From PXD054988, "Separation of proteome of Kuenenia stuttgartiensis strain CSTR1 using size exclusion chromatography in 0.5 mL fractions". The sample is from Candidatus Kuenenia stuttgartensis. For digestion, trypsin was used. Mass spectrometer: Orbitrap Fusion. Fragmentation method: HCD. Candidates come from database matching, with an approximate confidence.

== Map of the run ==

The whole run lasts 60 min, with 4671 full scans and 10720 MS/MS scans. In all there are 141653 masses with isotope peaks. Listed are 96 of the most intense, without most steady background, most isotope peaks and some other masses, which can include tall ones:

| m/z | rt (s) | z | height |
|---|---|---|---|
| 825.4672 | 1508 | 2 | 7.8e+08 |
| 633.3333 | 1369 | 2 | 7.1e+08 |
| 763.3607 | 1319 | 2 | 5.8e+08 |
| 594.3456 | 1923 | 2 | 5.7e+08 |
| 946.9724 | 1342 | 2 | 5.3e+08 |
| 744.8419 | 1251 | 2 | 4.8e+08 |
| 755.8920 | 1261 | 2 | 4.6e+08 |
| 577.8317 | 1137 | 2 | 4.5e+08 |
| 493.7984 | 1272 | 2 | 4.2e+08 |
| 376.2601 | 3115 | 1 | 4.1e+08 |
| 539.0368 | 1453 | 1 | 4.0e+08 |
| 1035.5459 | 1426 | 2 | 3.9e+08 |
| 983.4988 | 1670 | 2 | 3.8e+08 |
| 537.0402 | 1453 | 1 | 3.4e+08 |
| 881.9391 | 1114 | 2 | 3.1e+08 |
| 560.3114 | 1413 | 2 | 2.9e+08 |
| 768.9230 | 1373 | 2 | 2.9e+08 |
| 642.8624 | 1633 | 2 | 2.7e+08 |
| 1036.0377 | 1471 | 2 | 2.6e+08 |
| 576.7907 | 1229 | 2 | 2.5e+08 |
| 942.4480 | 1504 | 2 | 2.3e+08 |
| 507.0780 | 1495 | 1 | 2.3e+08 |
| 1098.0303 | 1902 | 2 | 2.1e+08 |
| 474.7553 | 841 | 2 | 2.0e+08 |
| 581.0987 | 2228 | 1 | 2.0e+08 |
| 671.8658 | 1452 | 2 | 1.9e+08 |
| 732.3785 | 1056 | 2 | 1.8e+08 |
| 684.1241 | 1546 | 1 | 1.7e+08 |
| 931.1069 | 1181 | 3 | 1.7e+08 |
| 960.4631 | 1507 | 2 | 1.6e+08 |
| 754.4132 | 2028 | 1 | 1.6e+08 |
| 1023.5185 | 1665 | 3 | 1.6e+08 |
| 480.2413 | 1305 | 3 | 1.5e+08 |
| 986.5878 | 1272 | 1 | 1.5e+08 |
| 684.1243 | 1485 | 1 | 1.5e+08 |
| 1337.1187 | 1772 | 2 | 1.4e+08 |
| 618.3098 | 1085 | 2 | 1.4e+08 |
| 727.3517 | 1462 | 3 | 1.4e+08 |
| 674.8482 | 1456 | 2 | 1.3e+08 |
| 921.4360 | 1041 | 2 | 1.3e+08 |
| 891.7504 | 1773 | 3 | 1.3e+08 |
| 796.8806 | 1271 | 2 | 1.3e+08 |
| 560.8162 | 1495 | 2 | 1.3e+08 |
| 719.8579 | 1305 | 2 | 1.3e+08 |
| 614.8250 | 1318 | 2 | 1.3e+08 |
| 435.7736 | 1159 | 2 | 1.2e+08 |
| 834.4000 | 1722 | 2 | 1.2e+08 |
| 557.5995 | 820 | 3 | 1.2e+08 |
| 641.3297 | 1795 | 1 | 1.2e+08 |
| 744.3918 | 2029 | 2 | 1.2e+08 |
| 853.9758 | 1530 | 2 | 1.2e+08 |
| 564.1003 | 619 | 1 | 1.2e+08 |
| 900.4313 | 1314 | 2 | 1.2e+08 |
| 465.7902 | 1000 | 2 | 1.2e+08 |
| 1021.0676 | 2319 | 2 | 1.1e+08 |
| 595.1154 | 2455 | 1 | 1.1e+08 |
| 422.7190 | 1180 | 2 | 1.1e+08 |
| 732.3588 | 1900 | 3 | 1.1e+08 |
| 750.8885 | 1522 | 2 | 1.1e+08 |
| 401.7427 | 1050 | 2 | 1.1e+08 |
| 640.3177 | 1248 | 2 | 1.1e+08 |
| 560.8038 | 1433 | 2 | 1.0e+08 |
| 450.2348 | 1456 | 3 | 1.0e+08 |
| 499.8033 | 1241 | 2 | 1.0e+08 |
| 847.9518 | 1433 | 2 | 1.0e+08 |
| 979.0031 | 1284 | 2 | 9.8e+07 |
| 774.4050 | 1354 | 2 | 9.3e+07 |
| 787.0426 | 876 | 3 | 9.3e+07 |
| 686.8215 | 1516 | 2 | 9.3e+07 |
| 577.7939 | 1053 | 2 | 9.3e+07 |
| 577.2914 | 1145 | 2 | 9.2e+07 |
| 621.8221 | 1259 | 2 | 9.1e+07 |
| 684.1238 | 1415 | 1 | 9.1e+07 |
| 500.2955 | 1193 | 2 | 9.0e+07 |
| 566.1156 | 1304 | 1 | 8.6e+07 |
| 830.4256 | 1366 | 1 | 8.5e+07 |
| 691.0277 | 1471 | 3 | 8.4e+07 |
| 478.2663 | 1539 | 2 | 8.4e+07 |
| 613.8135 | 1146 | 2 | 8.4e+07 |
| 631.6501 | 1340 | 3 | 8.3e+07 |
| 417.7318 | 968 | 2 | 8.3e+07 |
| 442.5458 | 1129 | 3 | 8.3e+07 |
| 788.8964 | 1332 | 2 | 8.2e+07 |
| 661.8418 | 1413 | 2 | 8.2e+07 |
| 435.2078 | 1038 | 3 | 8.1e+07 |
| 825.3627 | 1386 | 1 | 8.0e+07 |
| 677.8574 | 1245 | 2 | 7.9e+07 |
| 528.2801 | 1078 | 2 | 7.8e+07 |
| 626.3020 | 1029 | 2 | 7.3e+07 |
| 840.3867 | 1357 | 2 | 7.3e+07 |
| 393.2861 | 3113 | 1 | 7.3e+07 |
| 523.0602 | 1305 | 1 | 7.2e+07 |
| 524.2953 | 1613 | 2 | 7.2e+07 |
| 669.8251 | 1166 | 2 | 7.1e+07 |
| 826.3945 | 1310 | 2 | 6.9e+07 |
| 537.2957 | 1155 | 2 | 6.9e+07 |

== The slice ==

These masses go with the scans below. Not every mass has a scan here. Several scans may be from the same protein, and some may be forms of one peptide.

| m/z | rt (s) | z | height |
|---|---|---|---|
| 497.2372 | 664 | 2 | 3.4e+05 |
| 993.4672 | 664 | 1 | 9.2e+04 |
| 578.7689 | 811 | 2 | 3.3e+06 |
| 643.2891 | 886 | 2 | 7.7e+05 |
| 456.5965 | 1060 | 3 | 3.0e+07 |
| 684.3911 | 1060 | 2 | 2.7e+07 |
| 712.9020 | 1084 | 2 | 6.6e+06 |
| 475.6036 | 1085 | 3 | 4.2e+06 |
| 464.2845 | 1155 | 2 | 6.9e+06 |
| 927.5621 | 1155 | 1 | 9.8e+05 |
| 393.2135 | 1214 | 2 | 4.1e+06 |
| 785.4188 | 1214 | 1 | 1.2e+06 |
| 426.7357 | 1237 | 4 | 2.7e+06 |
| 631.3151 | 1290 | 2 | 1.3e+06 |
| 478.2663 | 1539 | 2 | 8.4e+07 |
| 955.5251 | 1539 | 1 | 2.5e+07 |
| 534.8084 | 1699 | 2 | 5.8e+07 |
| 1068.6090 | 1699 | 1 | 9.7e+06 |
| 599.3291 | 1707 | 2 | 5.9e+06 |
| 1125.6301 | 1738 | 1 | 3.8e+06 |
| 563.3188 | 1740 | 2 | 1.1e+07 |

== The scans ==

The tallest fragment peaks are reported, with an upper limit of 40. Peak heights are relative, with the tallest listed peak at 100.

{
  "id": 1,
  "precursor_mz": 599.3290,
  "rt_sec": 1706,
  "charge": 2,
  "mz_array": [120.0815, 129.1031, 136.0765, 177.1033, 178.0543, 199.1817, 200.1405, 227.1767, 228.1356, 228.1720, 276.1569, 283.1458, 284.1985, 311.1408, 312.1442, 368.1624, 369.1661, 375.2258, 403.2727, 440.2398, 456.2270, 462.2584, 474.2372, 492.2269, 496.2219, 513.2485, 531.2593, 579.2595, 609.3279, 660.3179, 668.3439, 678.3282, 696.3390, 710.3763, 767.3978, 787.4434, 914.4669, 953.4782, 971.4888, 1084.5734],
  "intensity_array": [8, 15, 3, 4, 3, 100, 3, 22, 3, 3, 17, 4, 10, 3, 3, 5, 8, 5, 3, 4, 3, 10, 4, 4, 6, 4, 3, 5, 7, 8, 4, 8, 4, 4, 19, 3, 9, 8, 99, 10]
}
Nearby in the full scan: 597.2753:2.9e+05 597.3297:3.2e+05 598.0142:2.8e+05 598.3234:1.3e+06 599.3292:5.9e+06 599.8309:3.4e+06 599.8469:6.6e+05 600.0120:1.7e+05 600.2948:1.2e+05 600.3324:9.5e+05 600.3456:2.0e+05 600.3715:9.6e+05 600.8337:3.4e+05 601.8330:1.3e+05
Candidate: LIGFGTFSVKE
Assignment confidence: 99%
Protein: DNA-binding protein HU-alpha (hup, Q1Q4Q2, Kuenenia stuttgartiensis)
Assigned peaks: imm F = 120.0815, a2 = 199.1817, b2 = 227.1767, int. VK = 228.1720, y2 = 276.1569, b3 = 284.1985, y3 = 375.2258, y4 = 462.2584, y5 = 609.3279, y6 = 710.3763, y7 = 767.3978, y8 = 914.4669, y9-H2O = 953.4782, y9 = 971.4888, y10 = 1084.5734

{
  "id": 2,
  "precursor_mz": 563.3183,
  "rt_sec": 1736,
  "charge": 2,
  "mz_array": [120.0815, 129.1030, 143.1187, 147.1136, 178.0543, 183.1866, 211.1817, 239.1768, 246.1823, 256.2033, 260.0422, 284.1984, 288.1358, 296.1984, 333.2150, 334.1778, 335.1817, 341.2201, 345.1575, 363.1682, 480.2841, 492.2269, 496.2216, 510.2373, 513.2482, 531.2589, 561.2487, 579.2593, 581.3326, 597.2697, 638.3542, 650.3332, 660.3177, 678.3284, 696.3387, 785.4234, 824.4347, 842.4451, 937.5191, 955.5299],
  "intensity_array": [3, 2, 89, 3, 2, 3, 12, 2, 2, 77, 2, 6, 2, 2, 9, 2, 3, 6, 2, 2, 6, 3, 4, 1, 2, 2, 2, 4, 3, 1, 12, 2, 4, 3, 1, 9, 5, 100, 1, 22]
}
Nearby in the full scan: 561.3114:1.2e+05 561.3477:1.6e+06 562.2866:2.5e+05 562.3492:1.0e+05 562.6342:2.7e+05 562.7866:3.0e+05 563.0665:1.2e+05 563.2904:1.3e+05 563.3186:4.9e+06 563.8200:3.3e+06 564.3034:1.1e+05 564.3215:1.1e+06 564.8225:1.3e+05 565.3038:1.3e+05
Candidate: [+57.0215]-LIGFGTFSVK
Assignment confidence: 85%
Also possible: another sequence or form, 15%
Protein: DNA-binding protein HU-alpha (hup, Q1Q4Q2, Kuenenia stuttgartiensis)
Assigned peaks: imm F = 120.0815, y1-H2O = 129.1030, a1 = 143.1187, y1 = 147.1136, y2 = 246.1823, a2 = 256.2033, b2 = 284.1984, y3 = 333.2150, int. FSV = 334.1778, b3 = 341.2201, int. GFGT = 363.1682, y4 = 480.2841, y5 = 581.3326, y6 = 638.3542, y7 = 785.4234, y8-H2O = 824.4347, y8 = 842.4451, y9-H2O = 937.5191, y9 = 955.5299

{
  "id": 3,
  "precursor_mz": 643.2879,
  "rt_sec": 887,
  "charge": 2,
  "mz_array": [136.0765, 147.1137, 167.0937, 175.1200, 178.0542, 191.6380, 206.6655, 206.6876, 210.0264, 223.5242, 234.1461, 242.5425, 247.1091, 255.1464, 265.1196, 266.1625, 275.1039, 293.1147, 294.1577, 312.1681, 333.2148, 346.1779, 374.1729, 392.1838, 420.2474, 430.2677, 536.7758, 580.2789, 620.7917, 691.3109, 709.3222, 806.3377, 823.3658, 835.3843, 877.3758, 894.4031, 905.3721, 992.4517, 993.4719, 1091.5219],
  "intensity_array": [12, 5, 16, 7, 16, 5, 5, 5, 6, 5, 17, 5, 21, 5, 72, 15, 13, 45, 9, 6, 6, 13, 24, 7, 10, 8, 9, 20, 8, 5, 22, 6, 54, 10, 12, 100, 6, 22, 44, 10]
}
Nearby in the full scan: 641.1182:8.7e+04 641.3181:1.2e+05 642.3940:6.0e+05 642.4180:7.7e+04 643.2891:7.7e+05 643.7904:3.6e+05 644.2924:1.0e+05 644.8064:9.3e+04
Candidate: EYVANEC[+57.0215]SVSK
Assignment confidence: 99%
Protein: DNA-binding protein HU-alpha (hup, Q1Q4Q2, Kuenenia stuttgartiensis)
Assigned peaks: imm Y = 136.0765, y1 = 147.1137, y2 = 234.1461, a2 = 265.1196, b2-H2O = 275.1039, b2 = 293.1147, y3 = 333.2148, b3-H2O = 374.1729, b3 = 392.1838, y4 = 420.2474, y5 = 580.2789, y6-H2O = 691.3109, y6 = 709.3222, y7-NH3 = 806.3377, y7 = 823.3658, y8-NH3 = 877.3758, y8 = 894.4031, y9 = 993.4719

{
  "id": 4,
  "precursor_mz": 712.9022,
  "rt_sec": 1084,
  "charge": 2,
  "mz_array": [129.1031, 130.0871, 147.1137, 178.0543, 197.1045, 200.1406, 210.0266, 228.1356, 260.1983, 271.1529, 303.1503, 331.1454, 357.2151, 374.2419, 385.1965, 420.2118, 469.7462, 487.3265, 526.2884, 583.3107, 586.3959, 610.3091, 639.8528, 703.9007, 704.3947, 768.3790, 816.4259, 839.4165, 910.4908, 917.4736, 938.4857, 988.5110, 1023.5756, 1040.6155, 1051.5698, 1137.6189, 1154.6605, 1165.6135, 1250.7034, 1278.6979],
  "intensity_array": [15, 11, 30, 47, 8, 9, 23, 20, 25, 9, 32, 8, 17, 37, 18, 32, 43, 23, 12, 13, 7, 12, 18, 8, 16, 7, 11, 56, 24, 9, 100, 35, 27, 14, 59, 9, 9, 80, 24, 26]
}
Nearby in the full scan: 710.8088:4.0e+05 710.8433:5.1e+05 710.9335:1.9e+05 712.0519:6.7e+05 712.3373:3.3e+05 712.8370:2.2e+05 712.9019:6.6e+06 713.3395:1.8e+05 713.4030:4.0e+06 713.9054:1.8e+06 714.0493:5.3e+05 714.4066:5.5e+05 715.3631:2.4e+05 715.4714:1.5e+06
Candidate: [+57.0215]-GRNPQTGAVINIK
Assignment confidence: 65%
Also possible: another sequence or form, 35%
Protein: DNA-binding protein HU-alpha (hup, Q1Q4Q2, Kuenenia stuttgartiensis), if the peptide is right
Assigned peaks: y1-H2O = 129.1031, y1-NH3 = 130.0871, y1 = 147.1137, int. IN-CO = 200.1406, int. IN = 228.1356, y2 = 260.1983, b2 = 271.1529, y3-NH3 = 357.2151, y3 = 374.2419, b3 = 385.1965, b8^2 = 420.2118, b9^2 = 469.7462, y4 = 487.3265, b10^2 = 526.2884, b11^2 = 583.3107, y5 = 586.3959, b5 = 610.3091, b12^2 = 639.8528, p-H2O^2 = 703.9007, p-NH3^2 = 704.3947, b7 = 768.3790, b8 = 839.4165, a9 = 910.4908, b9 = 938.4857, a10 = 1023.5756, y10 = 1040.6155, b10 = 1051.5698, a11 = 1137.6189, y11 = 1154.6605, b11 = 1165.6135, a12 = 1250.7034, b12 = 1278.6979

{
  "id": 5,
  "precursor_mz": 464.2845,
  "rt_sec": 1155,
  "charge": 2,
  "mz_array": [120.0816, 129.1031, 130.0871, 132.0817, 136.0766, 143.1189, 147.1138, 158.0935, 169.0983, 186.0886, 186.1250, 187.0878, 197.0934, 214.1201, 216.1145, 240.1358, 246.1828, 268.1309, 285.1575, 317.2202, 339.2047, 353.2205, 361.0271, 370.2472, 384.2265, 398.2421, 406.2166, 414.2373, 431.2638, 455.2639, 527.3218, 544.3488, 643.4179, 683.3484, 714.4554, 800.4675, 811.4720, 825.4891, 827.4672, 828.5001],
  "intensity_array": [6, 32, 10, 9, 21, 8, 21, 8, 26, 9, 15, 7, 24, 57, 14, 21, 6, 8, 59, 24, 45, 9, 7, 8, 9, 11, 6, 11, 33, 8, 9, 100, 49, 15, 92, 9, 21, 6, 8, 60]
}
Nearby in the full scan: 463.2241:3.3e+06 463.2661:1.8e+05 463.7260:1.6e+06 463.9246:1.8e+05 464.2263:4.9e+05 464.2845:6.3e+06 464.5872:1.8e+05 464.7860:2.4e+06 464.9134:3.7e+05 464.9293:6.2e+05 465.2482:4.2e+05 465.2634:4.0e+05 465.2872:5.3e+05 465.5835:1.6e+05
Candidate: VNAVLNGIK
Assignment confidence: 99%
Protein: DNA-binding protein HU-alpha (hup, Q1Q4Q2, Kuenenia stuttgartiensis)
Assigned peaks: y1-H2O = 129.1031, y1-NH3 = 130.0871, y1 = 147.1138, int. NA-CO = 158.0935, int. NA = 186.0886, a2 = 186.1250, b2-NH3 = 197.0934, b2 = 214.1201, b3-NH3 = 268.1309, b3 = 285.1575, y3 = 317.2202, b4 = 384.2265, int. NAVL = 398.2421, y4-NH3 = 414.2373, y4 = 431.2638, y5-NH3 = 527.3218, y5 = 544.3488, y6 = 643.4179, y7 = 714.4554, y8-NH3 = 811.4720, y8 = 828.5001

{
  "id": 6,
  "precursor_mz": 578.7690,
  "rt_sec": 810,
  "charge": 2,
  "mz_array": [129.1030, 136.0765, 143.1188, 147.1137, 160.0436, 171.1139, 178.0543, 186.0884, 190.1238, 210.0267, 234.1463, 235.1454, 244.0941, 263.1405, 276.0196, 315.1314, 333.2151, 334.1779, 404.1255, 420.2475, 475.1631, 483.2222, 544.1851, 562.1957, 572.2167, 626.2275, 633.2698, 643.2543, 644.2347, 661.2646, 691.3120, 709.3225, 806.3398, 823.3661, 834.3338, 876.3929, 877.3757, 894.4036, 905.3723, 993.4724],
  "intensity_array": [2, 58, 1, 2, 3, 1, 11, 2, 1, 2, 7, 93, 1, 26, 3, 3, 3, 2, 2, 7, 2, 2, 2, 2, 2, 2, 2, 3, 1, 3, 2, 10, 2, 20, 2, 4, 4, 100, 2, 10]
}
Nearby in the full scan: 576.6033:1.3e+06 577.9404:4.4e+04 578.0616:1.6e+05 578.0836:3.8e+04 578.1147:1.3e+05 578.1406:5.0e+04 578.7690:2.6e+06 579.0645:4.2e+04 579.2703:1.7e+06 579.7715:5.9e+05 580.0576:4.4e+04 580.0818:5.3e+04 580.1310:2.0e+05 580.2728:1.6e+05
Against scan 3, this peptide measures about 129.04 Da lighter. Shared peaks include scan 3's y1, y2, y3, y4, y6, y7, y8 and y9. Shifted by that mass: scan 3's b3 to 263.1405 (b2 here).
Candidate: YVANEC[+57.0215]SVSK
Assignment confidence: 99%
Protein: DNA-binding protein HU-alpha (hup, Q1Q4Q2, Kuenenia stuttgartiensis)
Assigned peaks: y1-H2O = 129.1030, imm Y = 136.0765, int. VA-CO = 143.1188, y1 = 147.1137, int. VA = 171.1139, int. AN = 186.0884, y2 = 234.1463, a2 = 235.1454, int. NE = 244.0941, b2 = 263.1405, int. ANE = 315.1314, y3 = 333.2151, b3 = 334.1779, int. NEC[+57.0215] = 404.1255, y4 = 420.2475, int. ANEC[+57.0215] = 475.1631, y6-H2O = 691.3120, y6 = 709.3225, y7-NH3 = 806.3398, y7 = 823.3661, y8-H2O = 876.3929, y8-NH3 = 877.3757, y8 = 894.4036, y9 = 993.4724

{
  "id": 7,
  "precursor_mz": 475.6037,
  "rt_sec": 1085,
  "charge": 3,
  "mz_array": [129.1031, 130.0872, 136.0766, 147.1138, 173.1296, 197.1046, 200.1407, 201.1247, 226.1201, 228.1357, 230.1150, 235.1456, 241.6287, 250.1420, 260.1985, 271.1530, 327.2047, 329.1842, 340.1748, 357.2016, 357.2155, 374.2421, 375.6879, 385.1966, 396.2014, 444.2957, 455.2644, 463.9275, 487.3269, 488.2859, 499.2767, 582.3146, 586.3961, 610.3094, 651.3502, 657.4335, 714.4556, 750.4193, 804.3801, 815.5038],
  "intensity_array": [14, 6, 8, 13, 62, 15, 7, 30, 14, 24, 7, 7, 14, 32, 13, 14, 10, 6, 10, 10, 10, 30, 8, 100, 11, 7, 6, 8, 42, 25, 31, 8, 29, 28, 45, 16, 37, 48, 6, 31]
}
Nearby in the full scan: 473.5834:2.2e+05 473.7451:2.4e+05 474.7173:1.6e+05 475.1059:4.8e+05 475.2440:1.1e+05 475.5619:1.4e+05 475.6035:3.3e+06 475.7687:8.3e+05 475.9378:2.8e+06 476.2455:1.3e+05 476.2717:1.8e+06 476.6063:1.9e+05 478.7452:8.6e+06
Candidate: [+57.0215]-GRNPQTGAVINIK
Assignment confidence: 70%
Also possible: another sequence or form, 30%
Protein: DNA-binding protein HU-alpha (hup, Q1Q4Q2, Kuenenia stuttgartiensis), if the peptide is right
Assigned peaks: y1-H2O = 129.1031, y1-NH3 = 130.0872, y1 = 147.1138, int. IN-CO = 200.1407, int. PQ = 226.1201, int. IN = 228.1357, int. QT = 230.1150, b4^2 = 241.6287, y2 = 260.1985, b2 = 271.1530, int. VIN = 327.2047, int. TGAV = 329.1842, a3 = 357.2016, y3-NH3 = 357.2155, y3 = 374.2421, b7-H2O^2 = 375.6879, b3 = 385.1966, y4 = 487.3269, a5 = 582.3146, y5 = 586.3961, b5 = 610.3094, y6 = 657.4335, y7 = 714.4556, y8 = 815.5038

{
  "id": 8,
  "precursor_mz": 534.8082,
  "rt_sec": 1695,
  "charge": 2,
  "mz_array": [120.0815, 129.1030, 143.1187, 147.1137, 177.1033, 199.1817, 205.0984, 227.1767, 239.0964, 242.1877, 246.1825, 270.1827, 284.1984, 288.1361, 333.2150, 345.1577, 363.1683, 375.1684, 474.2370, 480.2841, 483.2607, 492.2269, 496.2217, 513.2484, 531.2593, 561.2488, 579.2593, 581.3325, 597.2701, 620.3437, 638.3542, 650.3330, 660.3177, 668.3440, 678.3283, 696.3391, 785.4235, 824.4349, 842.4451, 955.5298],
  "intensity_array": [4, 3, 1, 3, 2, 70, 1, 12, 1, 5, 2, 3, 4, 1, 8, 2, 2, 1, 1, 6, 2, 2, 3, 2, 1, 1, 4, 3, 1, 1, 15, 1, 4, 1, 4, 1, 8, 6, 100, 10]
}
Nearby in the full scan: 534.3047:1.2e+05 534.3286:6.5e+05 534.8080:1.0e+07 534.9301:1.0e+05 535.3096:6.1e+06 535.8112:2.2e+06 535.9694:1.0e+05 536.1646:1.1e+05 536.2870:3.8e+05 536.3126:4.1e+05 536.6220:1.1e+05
Compared with scan 2, the neutral mass is about 57.02 Da lighter. Shared peaks include that scan's y2, y3, y4, y5, y6, y7, y8 and y9. Shifted by that mass: scan 2's b2 to 227.1767, b3 to 284.1984.
Candidate: LIGFGTFSVK
Assignment confidence: 99%
Protein: DNA-binding protein HU-alpha (hup, Q1Q4Q2, Kuenenia stuttgartiensis)
Assigned peaks: imm F = 120.0815, y1-H2O = 129.1030, y1 = 147.1137, int. GF-CO = 177.1033, a2 = 199.1817, int. GF = 205.0984, b2 = 227.1767, y2 = 246.1825, b3 = 284.1984, y3 = 333.2150, int. GFGT = 363.1683, y4 = 480.2841, y5 = 581.3325, y6-H2O = 620.3437, y6 = 638.3542, y7 = 785.4235, y8-H2O = 824.4349, y8 = 842.4451, y9 = 955.5298

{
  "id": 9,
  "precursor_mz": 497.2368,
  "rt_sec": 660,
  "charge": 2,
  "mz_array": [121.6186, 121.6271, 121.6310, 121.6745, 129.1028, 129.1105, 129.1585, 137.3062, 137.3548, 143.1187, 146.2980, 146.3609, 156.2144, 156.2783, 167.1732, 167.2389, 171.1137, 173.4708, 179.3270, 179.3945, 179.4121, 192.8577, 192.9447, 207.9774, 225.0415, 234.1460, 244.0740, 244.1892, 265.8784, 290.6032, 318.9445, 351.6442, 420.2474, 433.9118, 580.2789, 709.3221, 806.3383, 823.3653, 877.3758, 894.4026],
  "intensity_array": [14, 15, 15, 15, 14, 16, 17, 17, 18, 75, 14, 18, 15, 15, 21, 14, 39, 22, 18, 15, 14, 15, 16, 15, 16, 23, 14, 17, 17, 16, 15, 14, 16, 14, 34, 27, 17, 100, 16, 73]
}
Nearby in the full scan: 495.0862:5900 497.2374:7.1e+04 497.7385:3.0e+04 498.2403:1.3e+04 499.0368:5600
Against scan 6, the neutral mass is about 163.06 Da lighter. Recurring here: scan 6's y2, y4, y6, y7 and y8. Shifted by that mass: that scan's b3 to 171.1137 (b2 here).
Candidate: VANEC[+57.0215]SVSK
Assignment confidence: 99%
Protein: DNA-binding protein HU-alpha (hup, Q1Q4Q2, Kuenenia stuttgartiensis)
Assigned peaks: y1-H2O = 129.1028, a2 = 143.1187, b2 = 171.1137, y2 = 234.1460, y4 = 420.2474, y5 = 580.2789, y6 = 709.3221, y7-NH3 = 806.3383, y7 = 823.3653, y8-NH3 = 877.3758, y8 = 894.4026

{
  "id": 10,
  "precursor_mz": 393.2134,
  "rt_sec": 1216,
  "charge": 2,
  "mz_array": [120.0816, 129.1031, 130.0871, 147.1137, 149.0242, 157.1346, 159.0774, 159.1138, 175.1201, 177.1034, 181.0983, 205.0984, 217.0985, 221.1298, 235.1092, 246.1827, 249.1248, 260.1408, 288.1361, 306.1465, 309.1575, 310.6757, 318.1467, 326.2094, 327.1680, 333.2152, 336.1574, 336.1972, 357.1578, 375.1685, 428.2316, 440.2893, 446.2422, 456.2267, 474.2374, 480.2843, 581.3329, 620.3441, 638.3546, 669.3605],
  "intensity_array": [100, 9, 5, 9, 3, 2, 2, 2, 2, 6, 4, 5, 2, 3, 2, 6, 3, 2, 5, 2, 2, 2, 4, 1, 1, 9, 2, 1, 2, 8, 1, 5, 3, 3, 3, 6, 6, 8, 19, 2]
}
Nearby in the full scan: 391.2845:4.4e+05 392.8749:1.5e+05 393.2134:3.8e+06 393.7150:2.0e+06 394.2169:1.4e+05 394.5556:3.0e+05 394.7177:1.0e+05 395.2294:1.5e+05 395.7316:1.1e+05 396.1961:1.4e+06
Relative to scan 8, the neutral mass is about 283.19 Da lighter. The peaks in common include scan 8's y1, y2, y3, y4, y5 and y6.
Candidate: FGTFSVK
Assignment confidence: 99%
Protein: DNA-binding protein HU-alpha (hup, Q1Q4Q2, Kuenenia stuttgartiensis)
Assigned peaks: imm F = 120.0816, y1-H2O = 129.1031, y1-NH3 = 130.0871, y1 = 147.1137, int. GT = 159.0774, a2 = 177.1034, b2 = 205.0984, int. FS-H2O = 217.0985, int. TF-CO = 221.1298, int. FS = 235.1092, y2 = 246.1827, int. TF = 249.1248, b3-H2O = 288.1361, b3 = 306.1465, y6-H2O^2 = 310.6757, int. TFS-H2O = 318.1467, y3 = 333.2152, int. TFS = 336.1574, y4 = 480.2843, y5 = 581.3329, y6-H2O = 620.3441, y6 = 638.3546

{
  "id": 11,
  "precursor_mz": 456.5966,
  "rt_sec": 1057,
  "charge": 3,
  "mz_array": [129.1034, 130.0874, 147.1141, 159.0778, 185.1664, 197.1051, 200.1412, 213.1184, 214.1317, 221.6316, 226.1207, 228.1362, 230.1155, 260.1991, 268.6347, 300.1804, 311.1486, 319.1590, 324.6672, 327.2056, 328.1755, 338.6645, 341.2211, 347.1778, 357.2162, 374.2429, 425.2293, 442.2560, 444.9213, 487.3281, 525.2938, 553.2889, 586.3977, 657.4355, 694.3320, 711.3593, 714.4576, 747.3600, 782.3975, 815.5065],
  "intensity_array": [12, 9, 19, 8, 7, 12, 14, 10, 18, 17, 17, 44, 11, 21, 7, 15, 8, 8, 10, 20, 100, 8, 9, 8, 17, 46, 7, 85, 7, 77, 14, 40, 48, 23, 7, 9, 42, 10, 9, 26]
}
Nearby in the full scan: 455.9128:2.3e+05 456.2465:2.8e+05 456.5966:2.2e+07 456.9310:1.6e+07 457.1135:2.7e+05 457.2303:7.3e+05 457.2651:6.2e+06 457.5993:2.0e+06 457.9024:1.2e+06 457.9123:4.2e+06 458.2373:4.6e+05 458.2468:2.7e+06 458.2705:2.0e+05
Candidate: GRNPQTGAVINIK
Assignment confidence: 99%
Protein: DNA-binding protein HU-alpha (hup, Q1Q4Q2, Kuenenia stuttgartiensis)
Assigned peaks: y1-H2O = 129.1034, y1-NH3 = 130.0874, y1 = 147.1141, int. TG = 159.0778, b2-NH3 = 197.1051, int. IN-CO = 200.1412, b4^2 = 213.1184, b2 = 214.1317, int. PQ = 226.1207, int. IN = 228.1362, int. QT = 230.1155, y2 = 260.1991, b5-NH3^2 = 268.6347, a3 = 300.1804, b3-NH3 = 311.1486, b6-NH3^2 = 319.1590, int. VIN = 327.2056, b3 = 328.1755, int. INI = 341.2211, b7-H2O^2 = 347.1778, y3-NH3 = 357.2162, y3 = 374.2429, b4 = 425.2293, y4 = 487.3281, a5 = 525.2938, b5 = 553.2889, y5 = 586.3977, y6 = 657.4355, b7-NH3 = 694.3320, b7 = 711.3593, y7 = 714.4576, b8 = 782.3975, y8 = 815.5065

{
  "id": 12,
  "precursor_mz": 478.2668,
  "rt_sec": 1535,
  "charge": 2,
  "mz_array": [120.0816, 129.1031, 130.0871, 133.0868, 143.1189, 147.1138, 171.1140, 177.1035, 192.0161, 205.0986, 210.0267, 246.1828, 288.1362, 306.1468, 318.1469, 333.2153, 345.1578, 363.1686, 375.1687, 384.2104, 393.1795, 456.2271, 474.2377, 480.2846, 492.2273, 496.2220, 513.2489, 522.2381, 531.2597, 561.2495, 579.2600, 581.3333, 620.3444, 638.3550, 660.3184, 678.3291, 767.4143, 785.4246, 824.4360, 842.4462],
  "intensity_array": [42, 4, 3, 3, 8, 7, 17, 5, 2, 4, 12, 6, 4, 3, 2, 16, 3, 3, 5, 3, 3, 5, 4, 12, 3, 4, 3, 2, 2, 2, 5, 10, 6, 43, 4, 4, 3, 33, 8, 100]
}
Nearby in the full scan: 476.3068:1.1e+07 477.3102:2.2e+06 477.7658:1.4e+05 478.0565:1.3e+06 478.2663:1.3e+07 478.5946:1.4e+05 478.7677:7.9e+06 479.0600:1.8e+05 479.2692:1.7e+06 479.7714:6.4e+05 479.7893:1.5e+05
Relative to scan 8, the neutral mass is about 113.08 Da lighter. The peaks in common include that scan's y1, y2, y3, y4, y5, y6, y7 and y8. Moved by the same mass: that scan's b3 to 171.1140 (b2 here).
Candidate: IGFGTFSVK
Assignment confidence: 99%
Protein: DNA-binding protein HU-alpha (hup, Q1Q4Q2, Kuenenia stuttgartiensis)
Assigned peaks: imm F = 120.0816, y1-H2O = 129.1031, y1-NH3 = 130.0871, a2 = 143.1189, y1 = 147.1138, b2 = 171.1140, int. GF-CO = 177.1035, int. GF = 205.0986, y2 = 246.1828, int. FGT-H2O = 288.1362, int. FGT = 306.1468, y3 = 333.2153, int. GFGT = 363.1686, y7-H2O^2 = 384.2104, int. GTFS = 393.1795, y4 = 480.2846, y5 = 581.3333, y6-H2O = 620.3444, y6 = 638.3550, y7-H2O = 767.4143, y7 = 785.4246, y8-H2O = 824.4360, y8 = 842.4462

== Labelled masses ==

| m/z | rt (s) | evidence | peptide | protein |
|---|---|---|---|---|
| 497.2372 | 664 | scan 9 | VANEC[+57.0215]SVSK | hup |
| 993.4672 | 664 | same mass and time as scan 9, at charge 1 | VANEC[+57.0215]SVSK | hup |
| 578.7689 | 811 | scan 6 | YVANEC[+57.0215]SVSK | hup |
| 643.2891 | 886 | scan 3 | EYVANEC[+57.0215]SVSK | hup |
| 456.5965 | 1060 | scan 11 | GRNPQTGAVINIK | hup |
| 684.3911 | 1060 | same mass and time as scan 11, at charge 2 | GRNPQTGAVINIK | hup |
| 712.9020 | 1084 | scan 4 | [+57.0215]-GRNPQTGAVINIK (uncertain) | hup, if the peptide is right |
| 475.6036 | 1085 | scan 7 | [+57.0215]-GRNPQTGAVINIK (uncertain) | hup, if the peptide is right |
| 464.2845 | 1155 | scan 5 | VNAVLNGIK | hup |
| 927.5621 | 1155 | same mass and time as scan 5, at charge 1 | VNAVLNGIK | hup |
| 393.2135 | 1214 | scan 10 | FGTFSVK | hup |
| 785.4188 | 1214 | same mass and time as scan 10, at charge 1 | FGTFSVK | hup |
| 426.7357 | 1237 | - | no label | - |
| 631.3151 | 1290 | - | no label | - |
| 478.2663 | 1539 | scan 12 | IGFGTFSVK | hup |
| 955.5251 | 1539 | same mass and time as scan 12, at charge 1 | IGFGTFSVK | hup |
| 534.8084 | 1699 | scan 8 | LIGFGTFSVK | hup |
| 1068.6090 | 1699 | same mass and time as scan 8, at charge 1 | LIGFGTFSVK | hup |
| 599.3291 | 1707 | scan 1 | LIGFGTFSVKE | hup |
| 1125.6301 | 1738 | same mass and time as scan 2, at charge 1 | [+57.0215]-LIGFGTFSVK | hup |
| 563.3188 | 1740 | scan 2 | [+57.0215]-LIGFGTFSVK | hup |

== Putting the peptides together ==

- Scans 1, 2, 3, 5, 6, 8, 9, 10, 11 and 12: 9 peptides of DNA-binding protein HU-alpha (hup, Q1Q4Q2, Kuenenia stuttgartiensis). These scans cover residues 8-18, 25-33, 44-54 and 60-72 of its 103 residues. Scans 4 and 7 may belong here too.